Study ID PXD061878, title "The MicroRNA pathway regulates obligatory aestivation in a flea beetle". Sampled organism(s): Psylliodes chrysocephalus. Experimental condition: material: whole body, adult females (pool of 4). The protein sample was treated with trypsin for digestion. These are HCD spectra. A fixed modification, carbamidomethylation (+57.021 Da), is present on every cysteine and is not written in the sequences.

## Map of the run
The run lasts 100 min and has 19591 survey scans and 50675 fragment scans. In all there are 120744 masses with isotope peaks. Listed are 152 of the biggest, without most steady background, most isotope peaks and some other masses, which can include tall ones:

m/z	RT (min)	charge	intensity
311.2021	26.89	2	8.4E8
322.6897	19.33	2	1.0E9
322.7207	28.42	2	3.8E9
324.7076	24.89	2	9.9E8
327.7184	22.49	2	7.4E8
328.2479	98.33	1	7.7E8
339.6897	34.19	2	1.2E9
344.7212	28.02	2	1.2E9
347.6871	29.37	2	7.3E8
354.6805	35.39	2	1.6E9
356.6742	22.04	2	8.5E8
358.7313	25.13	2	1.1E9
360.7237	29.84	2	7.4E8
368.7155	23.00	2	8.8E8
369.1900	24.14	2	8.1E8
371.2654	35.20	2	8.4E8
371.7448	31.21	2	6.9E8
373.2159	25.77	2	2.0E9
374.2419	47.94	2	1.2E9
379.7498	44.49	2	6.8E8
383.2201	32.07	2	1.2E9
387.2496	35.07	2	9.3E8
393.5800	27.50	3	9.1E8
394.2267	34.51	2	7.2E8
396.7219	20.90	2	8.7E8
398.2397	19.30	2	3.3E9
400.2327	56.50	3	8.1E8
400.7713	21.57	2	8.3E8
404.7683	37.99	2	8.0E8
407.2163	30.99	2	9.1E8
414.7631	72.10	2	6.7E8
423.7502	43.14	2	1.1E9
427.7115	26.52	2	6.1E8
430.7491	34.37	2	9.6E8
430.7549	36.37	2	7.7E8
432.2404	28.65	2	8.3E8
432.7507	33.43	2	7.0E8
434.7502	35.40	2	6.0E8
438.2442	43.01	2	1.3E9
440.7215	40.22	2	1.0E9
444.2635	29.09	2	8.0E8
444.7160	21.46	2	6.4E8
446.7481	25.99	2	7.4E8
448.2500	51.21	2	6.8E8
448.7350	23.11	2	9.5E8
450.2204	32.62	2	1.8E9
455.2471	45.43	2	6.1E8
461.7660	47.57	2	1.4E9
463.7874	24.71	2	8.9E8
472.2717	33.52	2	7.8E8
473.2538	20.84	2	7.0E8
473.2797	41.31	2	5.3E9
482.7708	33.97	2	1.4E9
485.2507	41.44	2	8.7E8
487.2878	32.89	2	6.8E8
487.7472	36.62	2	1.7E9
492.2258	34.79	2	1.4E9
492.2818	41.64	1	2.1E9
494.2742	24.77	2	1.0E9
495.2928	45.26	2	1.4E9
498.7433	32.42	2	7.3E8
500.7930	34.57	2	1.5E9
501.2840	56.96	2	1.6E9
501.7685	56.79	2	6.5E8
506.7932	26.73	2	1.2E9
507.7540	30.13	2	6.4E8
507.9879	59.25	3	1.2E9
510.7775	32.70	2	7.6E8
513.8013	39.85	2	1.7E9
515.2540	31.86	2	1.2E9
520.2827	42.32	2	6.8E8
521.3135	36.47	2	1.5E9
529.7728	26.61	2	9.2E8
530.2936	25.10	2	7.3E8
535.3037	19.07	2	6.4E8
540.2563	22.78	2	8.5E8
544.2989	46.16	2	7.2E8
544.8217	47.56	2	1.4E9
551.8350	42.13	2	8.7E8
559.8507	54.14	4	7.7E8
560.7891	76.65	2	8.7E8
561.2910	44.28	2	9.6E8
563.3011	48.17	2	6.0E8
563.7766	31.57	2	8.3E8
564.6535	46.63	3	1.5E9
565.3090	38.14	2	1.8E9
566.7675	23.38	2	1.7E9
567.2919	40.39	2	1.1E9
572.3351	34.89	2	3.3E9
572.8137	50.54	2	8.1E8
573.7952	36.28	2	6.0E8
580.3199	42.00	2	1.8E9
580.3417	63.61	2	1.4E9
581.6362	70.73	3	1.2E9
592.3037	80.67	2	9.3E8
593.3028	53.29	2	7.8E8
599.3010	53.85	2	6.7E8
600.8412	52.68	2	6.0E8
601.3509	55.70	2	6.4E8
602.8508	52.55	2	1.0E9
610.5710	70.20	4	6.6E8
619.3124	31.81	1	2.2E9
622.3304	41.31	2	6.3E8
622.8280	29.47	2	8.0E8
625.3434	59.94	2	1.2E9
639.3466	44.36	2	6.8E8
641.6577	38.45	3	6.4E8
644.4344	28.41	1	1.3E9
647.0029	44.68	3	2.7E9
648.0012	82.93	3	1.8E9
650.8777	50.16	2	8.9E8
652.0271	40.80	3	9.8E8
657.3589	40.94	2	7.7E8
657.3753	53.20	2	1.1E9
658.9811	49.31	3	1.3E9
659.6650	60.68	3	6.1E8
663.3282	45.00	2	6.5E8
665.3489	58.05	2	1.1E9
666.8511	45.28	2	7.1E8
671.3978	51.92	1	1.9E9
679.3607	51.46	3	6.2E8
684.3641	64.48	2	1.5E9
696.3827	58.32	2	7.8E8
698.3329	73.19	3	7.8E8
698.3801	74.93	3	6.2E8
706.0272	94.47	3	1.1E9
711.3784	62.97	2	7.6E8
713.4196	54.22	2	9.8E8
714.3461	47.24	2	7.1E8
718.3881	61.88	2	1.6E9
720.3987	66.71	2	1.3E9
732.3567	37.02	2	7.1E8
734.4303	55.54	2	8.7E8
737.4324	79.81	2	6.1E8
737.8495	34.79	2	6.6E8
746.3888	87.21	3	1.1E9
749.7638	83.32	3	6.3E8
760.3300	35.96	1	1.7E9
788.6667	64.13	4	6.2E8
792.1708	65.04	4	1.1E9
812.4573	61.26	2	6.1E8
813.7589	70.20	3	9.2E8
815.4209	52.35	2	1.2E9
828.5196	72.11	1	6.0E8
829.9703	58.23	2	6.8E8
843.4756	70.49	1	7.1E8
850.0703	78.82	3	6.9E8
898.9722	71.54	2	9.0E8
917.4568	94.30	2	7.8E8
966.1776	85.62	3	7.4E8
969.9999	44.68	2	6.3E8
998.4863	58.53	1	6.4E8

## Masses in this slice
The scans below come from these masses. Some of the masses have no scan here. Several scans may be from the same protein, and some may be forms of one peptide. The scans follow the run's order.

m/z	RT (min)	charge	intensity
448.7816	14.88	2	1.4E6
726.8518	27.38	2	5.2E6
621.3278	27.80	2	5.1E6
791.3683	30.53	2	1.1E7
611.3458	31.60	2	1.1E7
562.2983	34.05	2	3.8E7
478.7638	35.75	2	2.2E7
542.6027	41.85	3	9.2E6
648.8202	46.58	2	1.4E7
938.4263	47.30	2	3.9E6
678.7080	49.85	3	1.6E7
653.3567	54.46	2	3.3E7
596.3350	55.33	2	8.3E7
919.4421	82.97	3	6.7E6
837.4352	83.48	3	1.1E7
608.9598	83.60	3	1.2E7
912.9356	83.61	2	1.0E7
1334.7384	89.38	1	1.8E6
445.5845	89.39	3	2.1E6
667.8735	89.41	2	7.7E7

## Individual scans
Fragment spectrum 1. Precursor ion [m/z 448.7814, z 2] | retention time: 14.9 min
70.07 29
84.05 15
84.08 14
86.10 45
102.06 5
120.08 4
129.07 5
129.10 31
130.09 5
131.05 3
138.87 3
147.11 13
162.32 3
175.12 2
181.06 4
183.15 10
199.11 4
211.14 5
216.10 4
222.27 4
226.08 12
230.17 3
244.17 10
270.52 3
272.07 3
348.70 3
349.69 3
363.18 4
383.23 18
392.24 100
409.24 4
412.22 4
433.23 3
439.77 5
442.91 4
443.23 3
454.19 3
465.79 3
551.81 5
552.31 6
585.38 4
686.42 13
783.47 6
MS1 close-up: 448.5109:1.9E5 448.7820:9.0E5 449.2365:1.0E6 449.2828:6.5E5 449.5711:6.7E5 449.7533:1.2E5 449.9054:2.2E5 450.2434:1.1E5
ID: LPTNVKPK, 95%
Ions assigned:
70.07 29 imm. P
84.05 15 ?
84.08 14 imm. K-NH3
86.10 45 imm. L/I
102.06 5 ?
120.08 4 ?
129.07 5 ?
129.10 31 y1-H2O
130.09 5 y1-NH3
131.05 3 ?
138.87 3 ?
147.11 13 y1
162.32 3 ?
175.12 2 ?
181.06 4 ?
183.15 10 a2
199.11 4 internal PT
211.14 5 b2
216.10 4 internal TN
222.27 4 ?
226.08 12 ?
230.17 3 ?
244.17 10 y2
270.52 3 ?
272.07 3 ?
348.70 3 ?
349.69 3 ?
363.18 4 ?
383.23 18 y7-H2O(2+)
392.24 100 y7(2+)
409.24 4 ?
412.22 4 internal PTNV
433.23 3 ?
439.77 5 prec-H2O(2+)
442.91 4 ?
443.23 3 ?
454.19 3 ?
465.79 3 ?
551.81 5 ?
552.31 6 ?
585.38 4 y5
686.42 13 y6
783.47 6 y7

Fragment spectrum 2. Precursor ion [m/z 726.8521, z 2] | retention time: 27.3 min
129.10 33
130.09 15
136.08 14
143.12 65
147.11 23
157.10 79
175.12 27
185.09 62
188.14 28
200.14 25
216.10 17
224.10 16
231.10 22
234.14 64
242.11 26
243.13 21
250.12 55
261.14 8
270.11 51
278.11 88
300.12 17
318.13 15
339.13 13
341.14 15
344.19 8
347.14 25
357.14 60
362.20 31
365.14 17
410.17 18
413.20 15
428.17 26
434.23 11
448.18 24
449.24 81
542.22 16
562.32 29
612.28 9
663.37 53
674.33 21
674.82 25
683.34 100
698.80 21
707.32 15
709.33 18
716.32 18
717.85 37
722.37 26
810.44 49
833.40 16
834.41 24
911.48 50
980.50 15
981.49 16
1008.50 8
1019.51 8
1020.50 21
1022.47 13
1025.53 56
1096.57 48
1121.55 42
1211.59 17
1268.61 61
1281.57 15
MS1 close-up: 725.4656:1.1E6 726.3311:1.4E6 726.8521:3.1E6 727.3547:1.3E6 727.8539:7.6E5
ID: SPGDANTFTLSQSK, 99%
Ions assigned:
129.10 33 y1-H2O
130.09 15 y1-NH3
136.08 14 ?
143.12 65 ?
147.11 23 y1
157.10 79 a2
175.12 27 ?
185.09 62 b2
188.14 28 ?
200.14 25 ?
216.10 17 internal NT
224.10 16 b3-H2O
231.10 22 ?
234.14 64 y2
242.11 26 b3
243.13 21 ?
250.12 55 ?
261.14 8 ?
270.11 51 internal PGD
278.11 88 ?
300.12 17 ?
318.13 15 ?
339.13 13 b4-H2O
341.14 15 internal PGDA
344.19 8 y3-H2O
347.14 25 ?
357.14 60 b4
362.20 31 y3
365.14 17 ?
410.17 18 b5-H2O
413.20 15 ?
428.17 26 b5
434.23 11 ?
448.18 24 ?
449.24 81 y4
542.22 16 b6
562.32 29 y5
612.28 9 ?
663.37 53 y6
674.33 21 y13-H2O(2+)
674.82 25 y13-NH3(2+)
683.34 100 y13(2+)
698.80 21 ?
707.32 15 ?
709.33 18 ?
716.32 18 ?
717.85 37 prec-H2O(2+)
722.37 26 ?
810.44 49 y7
833.40 16 ?
834.41 24 ?
911.48 50 y8
980.50 15 ?
981.49 16 ?
1008.50 8 y9-NH3
1019.51 8 ?
1020.50 21 ?
1022.47 13 ?
1025.53 56 y9
1096.57 48 y10
1121.55 42 ?
1211.59 17 y11
1268.61 61 y12
1281.57 15 ?

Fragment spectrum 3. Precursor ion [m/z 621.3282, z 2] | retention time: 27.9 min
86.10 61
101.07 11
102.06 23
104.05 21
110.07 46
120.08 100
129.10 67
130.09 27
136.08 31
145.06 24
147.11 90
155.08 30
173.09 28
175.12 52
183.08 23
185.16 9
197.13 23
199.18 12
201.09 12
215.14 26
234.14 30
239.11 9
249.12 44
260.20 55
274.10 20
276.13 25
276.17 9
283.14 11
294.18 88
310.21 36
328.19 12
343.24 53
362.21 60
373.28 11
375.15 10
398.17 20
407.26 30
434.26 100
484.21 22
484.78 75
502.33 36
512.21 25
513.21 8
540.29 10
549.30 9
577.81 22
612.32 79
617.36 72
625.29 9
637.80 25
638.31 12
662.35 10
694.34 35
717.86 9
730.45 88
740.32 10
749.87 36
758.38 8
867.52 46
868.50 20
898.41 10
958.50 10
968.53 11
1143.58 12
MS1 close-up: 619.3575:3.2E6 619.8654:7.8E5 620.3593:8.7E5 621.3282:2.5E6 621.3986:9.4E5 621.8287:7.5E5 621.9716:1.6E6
ID: SGETHLDTLLR, 99%
Ions assigned:
86.10 61 imm. L/I
101.07 11 ?
102.06 23 imm. E
104.05 21 ?
110.07 46 imm. H
120.08 100 ?
129.10 67 ?
130.09 27 ?
136.08 31 ?
145.06 24 b2
147.11 90 ?
155.08 30 ?
173.09 28 ?
175.12 52 y1
183.08 23 ?
185.16 9 ?
197.13 23 ?
199.18 12 ?
201.09 12 ?
215.14 26 ?
234.14 30 ?
239.11 9 ?
249.12 44 ?
260.20 55 ?
274.10 20 b3
276.13 25 ?
276.17 9 ?
283.14 11 ?
294.18 88 ?
310.21 36 ?
328.19 12 ?
343.24 53 ?
362.21 60 ?
373.28 11 ?
375.15 10 b4
398.17 20 ?
407.26 30 ?
434.26 100 y7(2+)
484.21 22 a5
484.78 75 y8(2+)
502.33 36 y4
512.21 25 b5
513.21 8 ?
540.29 10 y9-H2O(2+)
549.30 9 y9(2+)
577.81 22 y10(2+)
612.32 79 prec-H2O(2+)
617.36 72 y5
625.29 9 b6
637.80 25 ?
638.31 12 ?
662.35 10 ?
694.34 35 ?
717.86 9 ?
730.45 88 y6
740.32 10 b7
749.87 36 ?
758.38 8 ?
867.52 46 y7
868.50 20 ?
898.41 10 ?
958.50 10 ?
968.53 11 ?
1143.58 12 ?

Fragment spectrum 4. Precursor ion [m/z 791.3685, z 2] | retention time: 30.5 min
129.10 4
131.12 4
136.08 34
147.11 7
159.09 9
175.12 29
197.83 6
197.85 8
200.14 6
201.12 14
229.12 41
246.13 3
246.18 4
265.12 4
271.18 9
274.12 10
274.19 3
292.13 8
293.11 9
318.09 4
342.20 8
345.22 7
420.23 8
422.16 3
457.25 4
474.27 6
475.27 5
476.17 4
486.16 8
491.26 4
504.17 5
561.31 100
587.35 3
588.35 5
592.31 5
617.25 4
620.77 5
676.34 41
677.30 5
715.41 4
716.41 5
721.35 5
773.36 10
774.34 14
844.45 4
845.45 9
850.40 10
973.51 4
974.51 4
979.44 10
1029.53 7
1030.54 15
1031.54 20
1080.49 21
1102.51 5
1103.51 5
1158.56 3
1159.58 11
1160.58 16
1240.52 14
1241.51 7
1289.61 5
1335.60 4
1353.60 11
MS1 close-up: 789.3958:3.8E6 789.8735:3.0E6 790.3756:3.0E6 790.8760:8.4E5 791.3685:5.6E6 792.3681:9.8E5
ID: VELCTEEETACIK, 90%
Ions assigned:
129.10 4 y1-H2O
131.12 4 ?
136.08 34 ?
147.11 7 y1
159.09 9 ?
175.12 29 ?
197.83 6 ?
197.85 8 ?
200.14 6 ?
201.12 14 a2
229.12 41 b2
246.13 3 ?
246.18 4 ?
265.12 4 ?
271.18 9 ?
274.12 10 ?
274.19 3 ?
292.13 8 ?
293.11 9 ?
318.09 4 ?
342.20 8 b3
345.22 7 ?
420.23 8 y3
422.16 3 ?
457.25 4 ?
474.27 6 ?
475.27 5 ?
476.17 4 ?
486.16 8 ?
491.26 4 y4
504.17 5 ?
561.31 100 ?
587.35 3 ?
588.35 5 ?
592.31 5 y5
617.25 4 ?
620.77 5 ?
676.34 41 ?
677.30 5 y11(2+)
715.41 4 ?
716.41 5 ?
721.35 5 y6
773.36 10 ?
774.34 14 ?
844.45 4 ?
845.45 9 ?
850.40 10 y7
973.51 4 ?
974.51 4 ?
979.44 10 y8
1029.53 7 ?
1030.54 15 ?
1031.54 20 ?
1080.49 21 y9
1102.51 5 ?
1103.51 5 ?
1158.56 3 ?
1159.58 11 ?
1160.58 16 ?
1240.52 14 y10
1241.51 7 ?
1289.61 5 ?
1335.60 4 y11-H2O
1353.60 11 y11

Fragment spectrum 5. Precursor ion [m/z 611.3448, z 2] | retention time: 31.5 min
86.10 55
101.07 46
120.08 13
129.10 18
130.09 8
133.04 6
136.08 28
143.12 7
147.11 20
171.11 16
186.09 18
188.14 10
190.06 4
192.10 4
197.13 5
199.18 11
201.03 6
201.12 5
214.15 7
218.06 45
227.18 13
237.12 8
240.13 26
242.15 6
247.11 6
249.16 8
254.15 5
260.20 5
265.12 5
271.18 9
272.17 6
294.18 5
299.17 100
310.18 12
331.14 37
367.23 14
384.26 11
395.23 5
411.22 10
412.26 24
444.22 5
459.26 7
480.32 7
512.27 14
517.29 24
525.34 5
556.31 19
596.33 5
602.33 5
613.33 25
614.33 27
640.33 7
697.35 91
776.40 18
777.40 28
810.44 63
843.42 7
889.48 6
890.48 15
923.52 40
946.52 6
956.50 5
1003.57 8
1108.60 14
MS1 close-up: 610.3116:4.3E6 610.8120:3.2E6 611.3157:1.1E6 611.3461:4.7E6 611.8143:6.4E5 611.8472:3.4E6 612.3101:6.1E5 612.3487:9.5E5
ID: LGQLLGQTTYK, 99%
Ions assigned:
86.10 55 imm. L/I
101.07 46 imm. Q
120.08 13 ?
129.10 18 y1-H2O
130.09 8 y1-NH3
133.04 6 ?
136.08 28 imm. Y
143.12 7 a2
147.11 20 y1
171.11 16 b2
186.09 18 internal GQ
188.14 10 ?
190.06 4 ?
192.10 4 ?
197.13 5 ?
199.18 11 internal LL-CO
201.03 6 ?
201.12 5 ?
214.15 7 internal QL-CO
218.06 45 ?
227.18 13 internal LL
237.12 8 internal TY-CO
240.13 26 ?
242.15 6 internal QL
247.11 6 internal TY-H2O
249.16 8 ?
254.15 5 ?
260.20 5 ?
265.12 5 internal TY
271.18 9 a3
272.17 6 ?
294.18 5 ?
299.17 100 b3
310.18 12 y2
331.14 37 ?
367.23 14 ?
384.26 11 a4
395.23 5 b4-NH3
411.22 10 y3
412.26 24 b4
444.22 5 ?
459.26 7 ?
480.32 7 ?
512.27 14 y4
517.29 24 y9-H2O(2+)
525.34 5 b5
556.31 19 ?
596.33 5 ?
602.33 5 ?
613.33 25 ?
614.33 27 ?
640.33 7 y5
697.35 91 y6
776.40 18 ?
777.40 28 ?
810.44 63 y7
843.42 7 ?
889.48 6 ?
890.48 15 ?
923.52 40 y8
946.52 6 ?
956.50 5 ?
1003.57 8 ?
1108.60 14 y10

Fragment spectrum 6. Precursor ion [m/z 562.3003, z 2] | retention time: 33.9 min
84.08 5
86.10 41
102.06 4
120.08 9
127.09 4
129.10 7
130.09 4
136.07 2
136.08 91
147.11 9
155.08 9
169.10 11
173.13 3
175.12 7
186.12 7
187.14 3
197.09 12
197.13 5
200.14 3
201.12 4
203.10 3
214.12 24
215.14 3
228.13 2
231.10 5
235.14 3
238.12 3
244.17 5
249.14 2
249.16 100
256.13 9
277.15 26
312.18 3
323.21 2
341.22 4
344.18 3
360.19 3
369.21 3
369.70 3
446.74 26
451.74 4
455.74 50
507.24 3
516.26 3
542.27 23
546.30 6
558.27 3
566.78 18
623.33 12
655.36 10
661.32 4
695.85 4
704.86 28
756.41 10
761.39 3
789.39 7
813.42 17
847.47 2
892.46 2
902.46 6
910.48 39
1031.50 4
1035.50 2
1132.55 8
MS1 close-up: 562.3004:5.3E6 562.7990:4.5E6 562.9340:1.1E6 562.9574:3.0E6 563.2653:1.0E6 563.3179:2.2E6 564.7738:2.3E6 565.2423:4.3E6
ID: VNPGTIGFYR, 99%
Ions assigned:
84.08 5 ?
86.10 41 imm. L/I
102.06 4 ?
120.08 9 imm. F
127.09 4 internal PG-CO
129.10 7 ?
130.09 4 ?
136.07 2 ?
136.08 91 imm. Y
147.11 9 ?
155.08 9 internal PG
169.10 11 ?
173.13 3 ?
175.12 7 y1
186.12 7 a2
187.14 3 internal TI-CO
197.09 12 b2-NH3
197.13 5 internal TI-H2O
200.14 3 ?
201.12 4 ?
203.10 3 ?
214.12 24 b2
215.14 3 internal TI
228.13 2 ?
231.10 5 ?
235.14 3 ?
238.12 3 internal PGT-H2O
244.17 5 ?
249.14 2 ?
249.16 100 ?
256.13 9 internal PGT
277.15 26 ?
312.18 3 ?
323.21 2 ?
341.22 4 ?
344.18 3 ?
360.19 3 ?
369.21 3 internal PGTI
369.70 3 y6-H2O(2+)
446.74 26 y8-H2O(2+)
451.74 4 ?
455.74 50 y8(2+)
507.24 3 ?
516.26 3 ?
542.27 23 y4
546.30 6 ?
558.27 3 ?
566.78 18 ?
623.33 12 ?
655.36 10 y5
661.32 4 ?
695.85 4 ?
704.86 28 ?
756.41 10 y6
761.39 3 ?
789.39 7 ?
813.42 17 y7
847.47 2 ?
892.46 2 y8-H2O
902.46 6 ?
910.48 39 y8
1031.50 4 ?
1035.50 2 ?
1132.55 8 ?
Further peaks fit a co-eluting peptide: YIYLTELQDRNEK/3 at m/z 562.29, with y1 147.11, b2 277.15, y4 546.30, y5 661.32, y6 789.39, y7 902.46, y8 1031.50

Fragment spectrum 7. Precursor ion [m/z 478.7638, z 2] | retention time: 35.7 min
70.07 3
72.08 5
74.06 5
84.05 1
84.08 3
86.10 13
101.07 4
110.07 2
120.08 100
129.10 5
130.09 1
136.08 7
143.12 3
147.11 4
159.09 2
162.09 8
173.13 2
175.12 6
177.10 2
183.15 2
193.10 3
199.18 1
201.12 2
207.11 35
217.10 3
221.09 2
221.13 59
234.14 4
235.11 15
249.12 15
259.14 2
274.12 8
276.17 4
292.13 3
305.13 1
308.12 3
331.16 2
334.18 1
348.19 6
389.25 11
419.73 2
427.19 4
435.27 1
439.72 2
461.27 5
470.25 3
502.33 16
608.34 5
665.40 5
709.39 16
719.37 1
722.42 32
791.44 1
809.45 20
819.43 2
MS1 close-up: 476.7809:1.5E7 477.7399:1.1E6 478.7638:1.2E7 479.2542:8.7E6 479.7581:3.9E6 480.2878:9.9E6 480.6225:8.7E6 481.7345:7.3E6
ID: FSGYLLTR, 99%
Ions assigned:
70.07 3 ?
72.08 5 ?
74.06 5 imm. T
84.05 1 ?
84.08 3 ?
86.10 13 imm. L/I
101.07 4 ?
110.07 2 ?
120.08 100 imm. F
129.10 5 ?
130.09 1 ?
136.08 7 imm. Y
143.12 3 ?
147.11 4 ?
159.09 2 ?
162.09 8 ?
173.13 2 ?
175.12 6 y1
177.10 2 ?
183.15 2 ?
193.10 3 internal GY-CO
199.18 1 ?
201.12 2 ?
207.11 35 a2
217.10 3 b2-H2O
221.09 2 internal GY
221.13 59 ?
234.14 4 ?
235.11 15 b2
249.12 15 ?
259.14 2 y2-NH3
274.12 8 b3-H2O
276.17 4 y2
292.13 3 b3
305.13 1 ?
308.12 3 internal SGY
331.16 2 ?
334.18 1 internal GYL
348.19 6 ?
389.25 11 y3
419.73 2 ?
427.19 4 ?
435.27 1 ?
439.72 2 ?
461.27 5 ?
470.25 3 prec-NH3(2+)
502.33 16 y4
608.34 5 ?
665.40 5 y5
709.39 16 ?
719.37 1 ?
722.42 32 y6
791.44 1 y7-H2O
809.45 20 y7
819.43 2 ?

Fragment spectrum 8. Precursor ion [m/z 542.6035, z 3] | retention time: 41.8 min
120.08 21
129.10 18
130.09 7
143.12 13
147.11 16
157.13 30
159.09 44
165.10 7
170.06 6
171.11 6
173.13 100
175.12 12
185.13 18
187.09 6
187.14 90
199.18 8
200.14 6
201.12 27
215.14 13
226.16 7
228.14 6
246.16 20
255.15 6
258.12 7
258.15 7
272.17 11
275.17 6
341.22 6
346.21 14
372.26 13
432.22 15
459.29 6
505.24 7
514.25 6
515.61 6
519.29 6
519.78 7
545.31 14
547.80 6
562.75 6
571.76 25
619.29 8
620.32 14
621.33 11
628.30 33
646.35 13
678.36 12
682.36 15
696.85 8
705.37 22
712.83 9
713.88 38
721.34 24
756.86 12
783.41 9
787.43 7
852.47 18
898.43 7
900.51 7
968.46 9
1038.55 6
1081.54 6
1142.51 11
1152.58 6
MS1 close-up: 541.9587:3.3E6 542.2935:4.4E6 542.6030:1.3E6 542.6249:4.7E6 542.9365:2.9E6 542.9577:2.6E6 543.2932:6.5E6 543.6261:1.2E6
ID: LAWLDEDHTIGEAR, 99%
Ions assigned:
120.08 21 ?
129.10 18 ?
130.09 7 ?
143.12 13 ?
147.11 16 ?
157.13 30 a2
159.09 44 imm. W
165.10 7 ?
170.06 6 ?
171.11 6 ?
173.13 100 ?
175.12 12 y1
185.13 18 b2
187.09 6 ?
187.14 90 ?
199.18 8 ?
200.14 6 ?
201.12 27 ?
215.14 13 ?
226.16 7 ?
228.14 6 ?
246.16 20 y2
255.15 6 ?
258.12 7 ?
258.15 7 ?
272.17 11 ?
275.17 6 ?
341.22 6 ?
346.21 14 ?
372.26 13 ?
432.22 15 y4
459.29 6 ?
505.24 7 y9-H2O(2+)
514.25 6 y9(2+)
515.61 6 ?
519.29 6 ?
519.78 7 ?
545.31 14 y5
547.80 6 ?
562.75 6 y10-H2O(2+)
571.76 25 y10(2+)
619.29 8 y11-H2O(2+)
620.32 14 ?
621.33 11 ?
628.30 33 y11(2+)
646.35 13 y6
678.36 12 ?
682.36 15 ?
696.85 8 ?
705.37 22 ?
712.83 9 y12-NH3(2+)
713.88 38 ?
721.34 24 y12(2+)
756.86 12 y13(2+)
783.41 9 y7
787.43 7 ?
852.47 18 ?
898.43 7 y8
900.51 7 ?
968.46 9 ?
1038.55 6 ?
1081.54 6 ?
1142.51 11 y10
1152.58 6 ?
Further peaks fit a co-eluting peptide: SLANFGHLNDVIAQK/3 at m/z 542.96, with y1 147.11, b2 201.12, y2 275.17, y3 346.21, y4 459.29, y7 787.43, y8 900.51

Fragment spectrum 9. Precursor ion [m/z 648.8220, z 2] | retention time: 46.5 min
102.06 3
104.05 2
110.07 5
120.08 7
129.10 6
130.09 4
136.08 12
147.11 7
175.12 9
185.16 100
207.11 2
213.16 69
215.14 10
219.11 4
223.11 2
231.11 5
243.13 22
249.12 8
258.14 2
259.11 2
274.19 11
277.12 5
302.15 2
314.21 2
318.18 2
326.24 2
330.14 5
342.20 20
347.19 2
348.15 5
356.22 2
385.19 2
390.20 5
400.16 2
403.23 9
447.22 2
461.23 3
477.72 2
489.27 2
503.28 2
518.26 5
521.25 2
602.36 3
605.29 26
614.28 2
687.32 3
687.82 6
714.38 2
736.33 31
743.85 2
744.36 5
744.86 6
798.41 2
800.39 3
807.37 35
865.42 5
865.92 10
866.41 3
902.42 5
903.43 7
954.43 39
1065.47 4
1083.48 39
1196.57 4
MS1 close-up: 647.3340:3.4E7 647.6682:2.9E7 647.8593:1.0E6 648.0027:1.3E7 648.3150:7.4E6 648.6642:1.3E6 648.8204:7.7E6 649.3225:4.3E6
ID: VLEFAMSDEVR via the M+1 peak, 99%
Ions assigned:
102.06 3 imm. E
104.05 2 imm. M
110.07 5 ?
120.08 7 imm. F
129.10 6 ?
130.09 4 ?
136.08 12 ?
147.11 7 ?
175.12 9 y1
185.16 100 a2
207.11 2 ?
213.16 69 b2
215.14 10 internal LE-CO
219.11 4 internal FA
223.11 2 ?
231.11 5 ?
243.13 22 internal LE
249.12 8 internal EF-CO
258.14 2 ?
259.11 2 internal EF-H2O
274.19 11 y2
277.12 5 internal EF
302.15 2 ?
314.21 2 a3
318.18 2 ?
326.24 2 ?
330.14 5 internal EFA-H2O
342.20 20 b3
347.19 2 ?
348.15 5 internal EFA
356.22 2 ?
385.19 2 ?
390.20 5 internal LEF
400.16 2 ?
403.23 9 y3
447.22 2 ?
461.23 3 ?
477.72 2 y8(2+)
489.27 2 b4
503.28 2 ?
518.26 5 y4
521.25 2 ?
602.36 3 ?
605.29 26 y5
614.28 2 ?
687.32 3 ?
687.82 6 ?
714.38 2 ?
736.33 31 y6
743.85 2 ?
744.36 5 ?
744.86 6 ?
798.41 2 ?
800.39 3 ?
807.37 35 y7
865.42 5 ?
865.92 10 ?
866.41 3 ?
902.42 5 ?
903.43 7 ?
954.43 39 y8
1065.47 4 y9-H2O
1083.48 39 y9
1196.57 4 y10

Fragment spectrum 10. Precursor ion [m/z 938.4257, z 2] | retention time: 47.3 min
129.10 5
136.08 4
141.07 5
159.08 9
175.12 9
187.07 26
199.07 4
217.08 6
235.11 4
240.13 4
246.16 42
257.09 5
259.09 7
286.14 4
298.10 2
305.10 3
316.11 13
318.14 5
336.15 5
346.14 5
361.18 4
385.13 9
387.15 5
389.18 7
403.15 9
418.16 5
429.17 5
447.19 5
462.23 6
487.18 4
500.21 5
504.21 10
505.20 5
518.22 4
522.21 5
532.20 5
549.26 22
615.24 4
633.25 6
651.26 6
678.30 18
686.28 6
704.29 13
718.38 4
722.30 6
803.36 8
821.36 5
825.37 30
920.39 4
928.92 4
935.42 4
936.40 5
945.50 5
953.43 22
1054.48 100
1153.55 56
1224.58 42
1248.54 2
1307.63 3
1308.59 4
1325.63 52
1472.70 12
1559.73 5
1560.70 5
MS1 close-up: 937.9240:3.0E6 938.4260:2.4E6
ID: GEESFTAVTQFESTDAR via the M+1 peak, 99%
Ions assigned:
129.10 5 ?
136.08 4 ?
141.07 5 ?
159.08 9 a2
175.12 9 y1
187.07 26 b2
199.07 4 internal ES-H2O
217.08 6 internal ES
235.11 4 internal SF
240.13 4 ?
246.16 42 y2
257.09 5 ?
259.09 7 internal EE
286.14 4 ?
298.10 2 b3-H2O
305.10 3 ?
316.11 13 b3
318.14 5 internal SFT-H2O
336.15 5 internal SFT
346.14 5 ?
361.18 4 y3
385.13 9 b4-H2O
387.15 5 ?
389.18 7 ?
403.15 9 b4
418.16 5 ?
429.17 5 ?
447.19 5 ?
462.23 6 y4
487.18 4 ?
500.21 5 ?
504.21 10 ?
505.20 5 ?
518.22 4 ?
522.21 5 ?
532.20 5 b5-H2O
549.26 22 y5
615.24 4 ?
633.25 6 b6-H2O
651.26 6 b6
678.30 18 y6
686.28 6 ?
704.29 13 b7-H2O
718.38 4 ?
722.30 6 b7
803.36 8 b8-H2O
821.36 5 b8
825.37 30 y7
920.39 4 ?
928.92 4 prec-H2O(2+)
935.42 4 y8-H2O
936.40 5 y8-NH3
945.50 5 ?
953.43 22 y8
1054.48 100 y9
1153.55 56 y10
1224.58 42 y11
1248.54 2 ?
1307.63 3 y12-H2O
1308.59 4 ?
1325.63 52 y12
1472.70 12 y13
1559.73 5 y14
1560.70 5 ?

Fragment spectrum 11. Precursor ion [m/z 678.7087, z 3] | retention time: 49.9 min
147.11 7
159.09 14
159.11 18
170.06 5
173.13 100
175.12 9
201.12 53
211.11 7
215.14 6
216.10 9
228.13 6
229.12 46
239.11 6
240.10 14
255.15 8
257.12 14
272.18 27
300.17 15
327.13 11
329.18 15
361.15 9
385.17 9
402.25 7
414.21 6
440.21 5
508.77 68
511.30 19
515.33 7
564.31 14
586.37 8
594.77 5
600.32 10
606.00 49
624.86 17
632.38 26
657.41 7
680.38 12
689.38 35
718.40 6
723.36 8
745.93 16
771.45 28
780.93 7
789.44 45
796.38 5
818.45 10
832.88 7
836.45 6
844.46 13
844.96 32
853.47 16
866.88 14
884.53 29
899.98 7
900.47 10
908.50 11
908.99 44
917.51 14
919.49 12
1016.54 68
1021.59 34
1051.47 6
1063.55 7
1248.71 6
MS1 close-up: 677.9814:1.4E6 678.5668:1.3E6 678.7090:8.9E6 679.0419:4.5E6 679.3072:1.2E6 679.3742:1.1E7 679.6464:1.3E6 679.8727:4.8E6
ID: TVQQSIENIHLNAALLNR, 99%
Ions assigned:
147.11 7 ?
159.09 14 ?
159.11 18 ?
170.06 5 ?
173.13 100 a2
175.12 9 y1
201.12 53 b2
211.11 7 ?
215.14 6 ?
216.10 9 internal QS
228.13 6 internal VQ
229.12 46 ?
239.11 6 ?
240.10 14 ?
255.15 8 ?
257.12 14 internal QQ
272.18 27 ?
300.17 15 ?
327.13 11 ?
329.18 15 b3
361.15 9 ?
385.17 9 ?
402.25 7 y3
414.21 6 ?
440.21 5 b4-NH3
508.77 68 ?
511.30 19 y9(2+)
515.33 7 y4
564.31 14 ?
586.37 8 y5
594.77 5 ?
600.32 10 ?
606.00 49 ?
624.86 17 y11(2+)
632.38 26 ?
657.41 7 y6
680.38 12 y12-H2O(2+)
689.38 35 y12(2+)
718.40 6 ?
723.36 8 ?
745.93 16 y13(2+)
771.45 28 y7
780.93 7 y14-NH3(2+)
789.44 45 y14(2+)
796.38 5 ?
818.45 10 ?
832.88 7 ?
836.45 6 ?
844.46 13 y15-H2O(2+)
844.96 32 y15-NH3(2+)
853.47 16 y15(2+)
866.88 14 ?
884.53 29 y8
899.98 7 ?
900.47 10 ?
908.50 11 y16-H2O(2+)
908.99 44 y16-NH3(2+)
917.51 14 y16(2+)
919.49 12 ?
1016.54 68 ?
1021.59 34 y9
1051.47 6 ?
1063.55 7 ?
1248.71 6 y11
Further peaks fit a co-eluting peptide: EVIPTADPAVAFK/2 at m/z 679.37, with y1 147.11, b2 229.12, y6 632.38, y8 818.45, y9 919.49, y10 1016.54

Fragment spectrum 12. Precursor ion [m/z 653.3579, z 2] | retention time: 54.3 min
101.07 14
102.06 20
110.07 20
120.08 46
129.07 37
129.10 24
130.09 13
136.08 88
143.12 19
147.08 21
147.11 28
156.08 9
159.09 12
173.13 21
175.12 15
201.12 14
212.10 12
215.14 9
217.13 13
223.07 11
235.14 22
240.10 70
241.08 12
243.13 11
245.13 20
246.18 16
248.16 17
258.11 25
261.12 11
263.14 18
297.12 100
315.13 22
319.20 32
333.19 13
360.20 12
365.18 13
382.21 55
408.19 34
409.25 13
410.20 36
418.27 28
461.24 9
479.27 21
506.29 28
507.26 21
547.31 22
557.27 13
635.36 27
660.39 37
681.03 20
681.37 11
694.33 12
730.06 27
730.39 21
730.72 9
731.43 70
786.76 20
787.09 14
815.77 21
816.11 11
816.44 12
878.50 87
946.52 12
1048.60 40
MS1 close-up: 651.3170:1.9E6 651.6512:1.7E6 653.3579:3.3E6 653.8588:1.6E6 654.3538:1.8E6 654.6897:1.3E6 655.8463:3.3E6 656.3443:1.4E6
ID: EQGLFALEVATK, 99%
Ions assigned:
101.07 14 imm. Q
102.06 20 a1
110.07 20 ?
120.08 46 imm. F
129.07 37 ?
129.10 24 y1-H2O
130.09 13 y1-NH3
136.08 88 ?
143.12 19 ?
147.08 21 ?
147.11 28 y1
156.08 9 ?
159.09 12 ?
173.13 21 ?
175.12 15 ?
201.12 14 ?
212.10 12 ?
215.14 9 internal LE-CO
217.13 13 ?
223.07 11 ?
235.14 22 ?
240.10 70 b2-H2O
241.08 12 b2-NH3
243.13 11 internal LE
245.13 20 ?
246.18 16 ?
248.16 17 y2
258.11 25 b2
261.12 11 ?
263.14 18 ?
297.12 100 b3-H2O
315.13 22 b3
319.20 32 y3
333.19 13 ?
360.20 12 ?
365.18 13 ?
382.21 55 ?
408.19 34 ?
409.25 13 ?
410.20 36 b4-H2O
418.27 28 y4
461.24 9 internal FALE
479.27 21 ?
506.29 28 ?
507.26 21 ?
547.31 22 y5
557.27 13 b5-H2O
635.36 27 ?
660.39 37 y6
681.03 20 ?
681.37 11 ?
694.33 12 ?
730.06 27 ?
730.39 21 ?
730.72 9 ?
731.43 70 y7
786.76 20 ?
787.09 14 ?
815.77 21 ?
816.11 11 ?
816.44 12 ?
878.50 87 y8
946.52 12 ?
1048.60 40 y10

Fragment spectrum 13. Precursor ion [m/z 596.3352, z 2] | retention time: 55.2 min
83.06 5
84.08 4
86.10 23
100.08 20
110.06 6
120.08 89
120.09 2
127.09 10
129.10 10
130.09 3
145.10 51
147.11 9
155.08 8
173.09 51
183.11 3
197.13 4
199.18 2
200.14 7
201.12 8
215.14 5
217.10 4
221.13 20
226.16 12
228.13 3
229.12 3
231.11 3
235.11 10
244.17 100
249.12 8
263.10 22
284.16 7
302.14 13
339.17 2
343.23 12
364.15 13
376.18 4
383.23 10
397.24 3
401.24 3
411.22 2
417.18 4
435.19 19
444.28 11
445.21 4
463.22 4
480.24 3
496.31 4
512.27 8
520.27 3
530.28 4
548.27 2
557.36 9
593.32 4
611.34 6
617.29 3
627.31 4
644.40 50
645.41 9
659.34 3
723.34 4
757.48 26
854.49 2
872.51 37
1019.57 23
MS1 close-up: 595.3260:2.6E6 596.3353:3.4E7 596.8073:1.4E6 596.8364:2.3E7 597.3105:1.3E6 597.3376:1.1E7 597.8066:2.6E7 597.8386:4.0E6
ID: ATFDISLTVPK, 99%
Ions assigned:
83.06 5 ?
84.08 4 imm. K-NH3
86.10 23 imm. L/I
100.08 20 ?
110.06 6 ?
120.08 89 imm. F
120.09 2 ?
127.09 10 ?
129.10 10 y1-H2O
130.09 3 y1-NH3
145.10 51 a2
147.11 9 y1
155.08 8 b2-H2O
173.09 51 b2
183.11 3 internal IS-H2O
197.13 4 internal VP
199.18 2 ?
200.14 7 ?
201.12 8 internal IS
215.14 5 internal LT
217.10 4 ?
221.13 20 internal TF-CO
226.16 12 y2-H2O
228.13 3 ?
229.12 3 internal DI
231.11 3 internal TF-H2O
235.11 10 internal FD-CO
244.17 100 y2
249.12 8 internal TF
263.10 22 internal FD
284.16 7 ?
302.14 13 ?
339.17 2 ?
343.23 12 y3
364.15 13 internal TFD
376.18 4 internal FDI
383.23 10 ?
397.24 3 ?
401.24 3 internal SLTV
411.22 2 ?
417.18 4 b4-H2O
435.19 19 b4
444.28 11 y4
445.21 4 ?
463.22 4 internal FDIS
480.24 3 ?
496.31 4 ?
512.27 8 ?
520.27 3 a5
530.28 4 ?
548.27 2 b5
557.36 9 y5
593.32 4 ?
611.34 6 ?
617.29 3 b6-H2O
627.31 4 ?
644.40 50 y6
645.41 9 ?
659.34 3 ?
723.34 4 ?
757.48 26 y7
854.49 2 ?
872.51 37 y8
1019.57 23 y9

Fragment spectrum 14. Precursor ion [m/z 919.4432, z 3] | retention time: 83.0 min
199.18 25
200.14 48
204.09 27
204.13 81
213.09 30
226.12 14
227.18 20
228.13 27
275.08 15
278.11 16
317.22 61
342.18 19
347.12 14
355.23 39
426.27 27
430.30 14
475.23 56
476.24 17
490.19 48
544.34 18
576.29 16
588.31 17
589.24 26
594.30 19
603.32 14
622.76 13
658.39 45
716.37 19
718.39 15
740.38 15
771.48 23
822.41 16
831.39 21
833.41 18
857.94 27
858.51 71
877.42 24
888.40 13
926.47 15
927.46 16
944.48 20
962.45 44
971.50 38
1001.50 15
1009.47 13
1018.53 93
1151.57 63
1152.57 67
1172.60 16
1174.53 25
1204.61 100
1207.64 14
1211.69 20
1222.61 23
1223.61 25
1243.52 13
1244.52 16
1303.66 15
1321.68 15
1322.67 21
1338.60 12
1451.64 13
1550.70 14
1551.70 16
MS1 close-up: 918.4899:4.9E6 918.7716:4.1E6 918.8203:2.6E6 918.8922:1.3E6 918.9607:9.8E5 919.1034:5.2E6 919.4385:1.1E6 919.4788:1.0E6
ID: LLQAYEDEPDYNVWCSINNILGK via the M+2 peak, 99%
Ions assigned:
199.18 25 a2
200.14 48 internal IN-CO
204.09 27 ?
204.13 81 y2
213.09 30 internal PD
226.12 14 ?
227.18 20 b2
228.13 27 internal IN
275.08 15 ?
278.11 16 internal YN
317.22 61 y3
342.18 19 internal INN
347.12 14 internal WC
355.23 39 b3
426.27 27 b4
430.30 14 y4
475.23 56 ?
476.24 17 ?
490.19 48 internal PDYN
544.34 18 y5
576.29 16 ?
588.31 17 ?
589.24 26 ?
594.30 19 y10-NH3(2+)
603.32 14 ?
622.76 13 ?
658.39 45 y6
716.37 19 ?
718.39 15 ?
740.38 15 ?
771.48 23 y7
822.41 16 ?
831.39 21 ?
833.41 18 ?
857.94 27 ?
858.51 71 y8
877.42 24 ?
888.40 13 ?
926.47 15 ?
927.46 16 ?
944.48 20 ?
962.45 44 b8
971.50 38 ?
1001.50 15 y9-NH3
1009.47 13 ?
1018.53 93 y9
1151.57 63 ?
1152.57 67 ?
1172.60 16 ?
1174.53 25 b10
1204.61 100 y10
1207.64 14 ?
1211.69 20 ?
1222.61 23 ?
1223.61 25 ?
1243.52 13 ?
1244.52 16 ?
1303.66 15 ?
1321.68 15 ?
1322.67 21 ?
1338.60 12 ?
1451.64 13 b12
1550.70 14 b13
1551.70 16 b13 isotope

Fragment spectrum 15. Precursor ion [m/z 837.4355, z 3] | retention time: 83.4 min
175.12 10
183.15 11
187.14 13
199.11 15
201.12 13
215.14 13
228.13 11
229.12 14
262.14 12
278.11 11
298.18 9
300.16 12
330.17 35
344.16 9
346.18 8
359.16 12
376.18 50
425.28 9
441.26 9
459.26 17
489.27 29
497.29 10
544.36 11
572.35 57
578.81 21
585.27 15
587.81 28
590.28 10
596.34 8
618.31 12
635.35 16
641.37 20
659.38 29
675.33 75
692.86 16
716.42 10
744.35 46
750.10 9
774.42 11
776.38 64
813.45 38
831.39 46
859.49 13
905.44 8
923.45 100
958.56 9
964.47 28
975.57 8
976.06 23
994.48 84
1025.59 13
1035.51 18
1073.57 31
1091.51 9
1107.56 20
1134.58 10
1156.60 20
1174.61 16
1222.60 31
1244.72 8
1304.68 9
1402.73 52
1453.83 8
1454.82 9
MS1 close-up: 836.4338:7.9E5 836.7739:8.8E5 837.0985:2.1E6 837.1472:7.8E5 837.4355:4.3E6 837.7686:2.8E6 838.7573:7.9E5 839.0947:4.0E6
ID: FPTIISPGPYTLDIAFTGEINDK via the M+1 peak, 98%
Ions assigned:
175.12 10 ?
183.15 11 ?
187.14 13 internal TI-CO
199.11 15 internal PT
201.12 13 internal IS
215.14 13 internal TI
228.13 11 internal IN
229.12 14 internal LD
262.14 12 y2
278.11 11 ?
298.18 9 internal ISP
300.16 12 internal DIA
330.17 35 internal TLD
344.16 9 ?
346.18 8 b3
359.16 12 y3-NH3
376.18 50 y3
425.28 9 internal PTII
441.26 9 b4-H2O
459.26 17 b4
489.27 29 y4
497.29 10 ?
544.36 11 ?
572.35 57 b5
578.81 21 ?
585.27 15 ?
587.81 28 ?
590.28 10 internal PYTLD
596.34 8 ?
618.31 12 y5
635.35 16 ?
641.37 20 b6-H2O
659.38 29 b6
675.33 75 y6
692.86 16 ?
716.42 10 ?
744.35 46 ?
750.10 9 ?
774.42 11 ?
776.38 64 y7
813.45 38 b8
831.39 46 ?
859.49 13 ?
905.44 8 y8-H2O
923.45 100 y8
958.56 9 ?
964.47 28 ?
975.57 8 ?
976.06 23 ?
994.48 84 y9
1025.59 13 ?
1035.51 18 ?
1073.57 31 b10
1091.51 9 ?
1107.56 20 y10
1134.58 10 ?
1156.60 20 b11-H2O
1174.61 16 b11
1222.60 31 y11
1244.72 8 ?
1304.68 9 ?
1402.73 52 b13
1453.83 8 ?
1454.82 9 ?

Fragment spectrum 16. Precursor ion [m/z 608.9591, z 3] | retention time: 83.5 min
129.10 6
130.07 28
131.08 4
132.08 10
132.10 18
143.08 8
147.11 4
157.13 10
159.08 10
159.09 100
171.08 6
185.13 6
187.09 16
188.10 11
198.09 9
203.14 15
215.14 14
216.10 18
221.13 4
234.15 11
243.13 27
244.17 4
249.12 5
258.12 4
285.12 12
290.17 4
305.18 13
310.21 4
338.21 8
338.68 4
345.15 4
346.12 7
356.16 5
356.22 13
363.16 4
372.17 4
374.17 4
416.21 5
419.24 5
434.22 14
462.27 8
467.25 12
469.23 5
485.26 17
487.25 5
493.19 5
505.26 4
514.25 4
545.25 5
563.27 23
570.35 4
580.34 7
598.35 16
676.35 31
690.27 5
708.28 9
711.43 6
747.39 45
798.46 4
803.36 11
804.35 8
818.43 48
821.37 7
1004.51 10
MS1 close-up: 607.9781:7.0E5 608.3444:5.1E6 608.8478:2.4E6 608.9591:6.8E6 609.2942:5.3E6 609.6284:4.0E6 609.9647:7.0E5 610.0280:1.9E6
ID: NTFTEDLWAALEEASK, 99%
Ions assigned:
129.10 6 y1-H2O
130.07 28 ?
131.08 4 internal AS-CO
132.08 10 ?
132.10 18 ?
143.08 8 internal AA
147.11 4 y1
157.13 10 internal AL-CO
159.08 10 internal AS
159.09 100 imm. W
171.08 6 ?
185.13 6 internal AL
187.09 16 ?
188.10 11 a2
198.09 9 b2-H2O
203.14 15 ?
215.14 14 ?
216.10 18 b2
221.13 4 internal TF-CO
234.15 11 y2
243.13 27 ?
244.17 4 ?
249.12 5 internal TF
258.12 4 internal WA
285.12 12 ?
290.17 4 ?
305.18 13 y3
310.21 4 ?
338.21 8 ?
338.68 4 y6(2+)
345.15 4 b3-H2O
346.12 7 internal TED
356.16 5 ?
356.22 13 ?
363.16 4 b3
372.17 4 internal LEE
374.17 4 ?
416.21 5 y4-H2O
419.24 5 ?
434.22 14 y4
462.27 8 ?
467.25 12 ?
469.23 5 ?
485.26 17 ?
487.25 5 ?
493.19 5 internal FTED
505.26 4 ?
514.25 4 ?
545.25 5 y5-H2O
563.27 23 y5
570.35 4 ?
580.34 7 ?
598.35 16 ?
676.35 31 y6
690.27 5 b6-H2O
708.28 9 b6
711.43 6 ?
747.39 45 y7
798.46 4 ?
803.36 11 b7-H2O
804.35 8 b7-NH3
818.43 48 y8
821.37 7 b7
1004.51 10 y9
Further peaks fit a co-eluting peptide: ELIEIISGASAL/2 at m/z 608.34, with y1 132.10, y2 203.14, b2 243.13, y3 290.17, b3 356.22, b4 485.26, b5 598.35, b6 711.43, b7 798.46

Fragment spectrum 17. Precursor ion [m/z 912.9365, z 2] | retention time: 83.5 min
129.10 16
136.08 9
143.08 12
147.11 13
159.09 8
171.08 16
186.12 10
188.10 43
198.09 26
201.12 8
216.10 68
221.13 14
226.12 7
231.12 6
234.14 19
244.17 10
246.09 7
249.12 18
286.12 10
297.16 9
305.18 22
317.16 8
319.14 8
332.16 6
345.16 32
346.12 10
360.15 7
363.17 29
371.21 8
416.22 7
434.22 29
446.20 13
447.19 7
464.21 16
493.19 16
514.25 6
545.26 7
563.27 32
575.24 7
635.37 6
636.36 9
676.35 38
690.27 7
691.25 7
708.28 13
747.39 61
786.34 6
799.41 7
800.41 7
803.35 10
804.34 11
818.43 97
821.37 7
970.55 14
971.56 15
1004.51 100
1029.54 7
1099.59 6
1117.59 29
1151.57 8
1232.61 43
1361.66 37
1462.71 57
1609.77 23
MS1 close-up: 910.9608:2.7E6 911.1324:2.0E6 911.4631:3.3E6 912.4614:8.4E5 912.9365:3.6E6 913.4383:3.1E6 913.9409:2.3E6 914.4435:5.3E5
Same neutral mass as scan 16, at another charge and at about the same time. The peaks in common include that scan's y2, y3, y4, y5, y6, y7, y8 and y9.
ID: NTFTEDLWAALEEASK, 99%
Ions assigned:
129.10 16 y1-H2O
136.08 9 ?
143.08 12 internal AA
147.11 13 y1
159.09 8 imm. W
171.08 16 ?
186.12 10 ?
188.10 43 a2
198.09 26 b2-H2O
201.12 8 ?
216.10 68 b2
221.13 14 internal TF-CO
226.12 7 ?
231.12 6 ?
234.14 19 y2
244.17 10 ?
246.09 7 ?
249.12 18 internal TF
286.12 10 ?
297.16 9 ?
305.18 22 y3
317.16 8 ?
319.14 8 ?
332.16 6 ?
345.16 32 b3-H2O
346.12 10 ?
360.15 7 ?
363.17 29 b3
371.21 8 internal LWA
416.22 7 y4-H2O
434.22 29 y4
446.20 13 b4-H2O
447.19 7 b4-NH3
464.21 16 b4
493.19 16 internal FTED
514.25 6 ?
545.26 7 y5-H2O
563.27 32 y5
575.24 7 b5-H2O
635.37 6 ?
636.36 9 ?
676.35 38 y6
690.27 7 b6-H2O
691.25 7 b6-NH3
708.28 13 b6
747.39 61 y7
786.34 6 ?
799.41 7 ?
800.41 7 y8-H2O
803.35 10 b7-H2O
804.34 11 b7-NH3
818.43 97 y8
821.37 7 b7
970.55 14 ?
971.56 15 ?
1004.51 100 y9
1029.54 7 ?
1099.59 6 ?
1117.59 29 y10
1151.57 8 ?
1232.61 43 y11
1361.66 37 y12
1462.71 57 y13
1609.77 23 y14

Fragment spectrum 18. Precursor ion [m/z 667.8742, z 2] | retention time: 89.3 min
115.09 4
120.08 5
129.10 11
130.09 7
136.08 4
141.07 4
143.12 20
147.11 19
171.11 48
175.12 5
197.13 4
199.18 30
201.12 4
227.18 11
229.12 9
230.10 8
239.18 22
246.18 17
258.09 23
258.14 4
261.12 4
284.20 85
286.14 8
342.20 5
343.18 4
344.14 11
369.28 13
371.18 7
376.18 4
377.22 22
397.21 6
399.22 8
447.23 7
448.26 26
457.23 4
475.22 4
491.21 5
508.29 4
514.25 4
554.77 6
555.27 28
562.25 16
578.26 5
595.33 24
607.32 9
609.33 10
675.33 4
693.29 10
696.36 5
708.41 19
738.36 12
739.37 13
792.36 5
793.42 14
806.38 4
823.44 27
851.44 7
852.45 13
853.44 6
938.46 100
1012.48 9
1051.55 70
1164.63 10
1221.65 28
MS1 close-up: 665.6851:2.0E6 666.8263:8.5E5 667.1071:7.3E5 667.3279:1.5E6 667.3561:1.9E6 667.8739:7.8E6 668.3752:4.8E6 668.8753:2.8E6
ID: LGLLDDLFAMVK, 99%
Ions assigned:
115.09 4 ?
120.08 5 imm. F
129.10 11 y1-H2O
130.09 7 y1-NH3
136.08 4 ?
141.07 4 ?
143.12 20 a2
147.11 19 y1
171.11 48 b2
175.12 5 ?
197.13 4 ?
199.18 30 internal LL-CO
201.12 4 internal LD-CO
227.18 11 internal LL
229.12 9 internal LD
230.10 8 ?
239.18 22 ?
246.18 17 y2
258.09 23 ?
258.14 4 ?
261.12 4 ?
284.20 85 b3
286.14 8 ?
342.20 5 internal LLD
343.18 4 ?
344.14 11 internal LDD
369.28 13 ?
371.18 7 ?
376.18 4 internal DLF
377.22 22 y3
397.21 6 ?
399.22 8 internal GLLD
447.23 7 internal DLFA
448.26 26 y4
457.23 4 internal LLDD
475.22 4 ?
491.21 5 internal DDLF
508.29 4 ?
514.25 4 ?
554.77 6 ?
555.27 28 ?
562.25 16 ?
578.26 5 ?
595.33 24 y5
607.32 9 ?
609.33 10 ?
675.33 4 ?
693.29 10 ?
696.36 5 ?
708.41 19 y6
738.36 12 ?
739.37 13 ?
792.36 5 ?
793.42 14 ?
806.38 4 ?
823.44 27 y7
851.44 7 ?
852.45 13 ?
853.44 6 ?
938.46 100 y8
1012.48 9 ?
1051.55 70 y9
1164.63 10 y10
1221.65 28 y11

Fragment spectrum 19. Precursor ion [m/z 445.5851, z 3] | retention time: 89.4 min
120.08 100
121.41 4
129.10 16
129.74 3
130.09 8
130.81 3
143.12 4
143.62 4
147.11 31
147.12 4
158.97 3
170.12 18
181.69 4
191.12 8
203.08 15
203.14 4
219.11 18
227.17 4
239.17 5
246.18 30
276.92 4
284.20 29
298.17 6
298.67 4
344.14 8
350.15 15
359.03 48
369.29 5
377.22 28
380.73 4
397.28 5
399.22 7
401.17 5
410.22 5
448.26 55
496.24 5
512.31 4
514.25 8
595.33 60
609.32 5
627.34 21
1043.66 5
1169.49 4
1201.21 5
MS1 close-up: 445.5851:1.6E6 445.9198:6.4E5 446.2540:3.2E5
The same neutral mass as scan 18, in a different charge state and at about the same time. The peaks in common include that scan's b3, y1, y2, y3, y4 and y5.
ID: LGLLDDLFAMVK, 99%
Ions assigned:
120.08 100 imm. F
121.41 4 ?
129.10 16 y1-H2O
129.74 3 ?
130.09 8 y1-NH3
130.81 3 ?
143.12 4 a2
143.62 4 ?
147.11 31 y1
147.12 4 ?
158.97 3 ?
170.12 18 ?
181.69 4 ?
191.12 8 internal FA-CO
203.08 15 internal AM
203.14 4 ?
219.11 18 internal FA
227.17 4 internal LL
239.17 5 ?
246.18 30 y2
276.92 4 ?
284.20 29 b3
298.17 6 y5(2+)
298.67 4 ?
344.14 8 internal LDD
350.15 15 internal FAM
359.03 48 ?
369.29 5 a4
377.22 28 y3
380.73 4 ?
397.28 5 b4
399.22 7 internal GLLD
401.17 5 ?
410.22 5 ?
448.26 55 y4
496.24 5 ?
512.31 4 b5
514.25 8 ?
595.33 60 y5
609.32 5 ?
627.34 21 b6
1043.66 5 ?
1169.49 4 ?
1201.21 5 ?

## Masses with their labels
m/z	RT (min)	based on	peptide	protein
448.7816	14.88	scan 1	LPTNVKPK	Aminopeptidase (A0A9P0CUU5)
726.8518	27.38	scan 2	SPGDANTFTLSQSK	Aminopeptidase (A0A9P0CUU5)
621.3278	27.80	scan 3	SGETHLDTLLR	Aminopeptidase (A0A9P0CUU5)
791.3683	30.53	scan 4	VELCTEEETACIK	Aminopeptidase (A0A9P0CUU5)
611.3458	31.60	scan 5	LGQLLGQTTYK	Aminopeptidase (A0A9P0CUU5)
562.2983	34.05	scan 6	VNPGTIGFYR	Aminopeptidase (A0A9P0CUU5)
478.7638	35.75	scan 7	FSGYLLTR	Aminopeptidase (A0A9P0CUU5)
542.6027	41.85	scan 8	LAWLDEDHTIGEAR	Aminopeptidase (A0A9P0CUU5)
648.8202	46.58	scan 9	VLEFAMSDEVR via the M+1 peak	Aminopeptidase (A0A9P0CUU5)
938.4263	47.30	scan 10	GEESFTAVTQFESTDAR via the M+1 peak	Aminopeptidase (A0A9P0CUU5)
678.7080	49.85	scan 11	TVQQSIENIHLNAALLNR	Aminopeptidase (A0A9P0CUU5)
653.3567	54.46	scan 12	EQGLFALEVATK	Aminopeptidase (A0A9P0CUU5)
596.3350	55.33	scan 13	ATFDISLTVPK	Aminopeptidase (A0A9P0CUU5)
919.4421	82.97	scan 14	LLQAYEDEPDYNVWCSINNILGK via the M+2 peak	Aminopeptidase (A0A9P0CUU5)
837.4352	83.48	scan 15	FPTIISPGPYTLDIAFTGEINDK via the M+1 peak	Aminopeptidase (A0A9P0CUU5)
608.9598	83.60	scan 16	NTFTEDLWAALEEASK	Aminopeptidase (A0A9P0CUU5)
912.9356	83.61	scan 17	NTFTEDLWAALEEASK	Aminopeptidase (A0A9P0CUU5)
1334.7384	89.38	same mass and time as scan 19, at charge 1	LGLLDDLFAMVK	Aminopeptidase (A0A9P0CUU5)
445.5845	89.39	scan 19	LGLLDDLFAMVK	Aminopeptidase (A0A9P0CUU5)
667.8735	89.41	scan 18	LGLLDDLFAMVK	Aminopeptidase (A0A9P0CUU5)

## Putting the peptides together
- Scans 1, 2, 3, 4, 5, 6, 7, 8, 9, 10, 11, 12, 13, 14, 15, 16, 17, 18 and 19: 17 peptides of Aminopeptidase (PSYICH_LOCUS6241, A0A9P0CUU5). These scans cover residues 112-119, 176-211, 225-241, 254-264, 329-340, 525-540, 565-578, 634-643, 669-680, 692-725, 749-759, 766-779, 848-858, 894-901 and 934-951 of its 963 residues.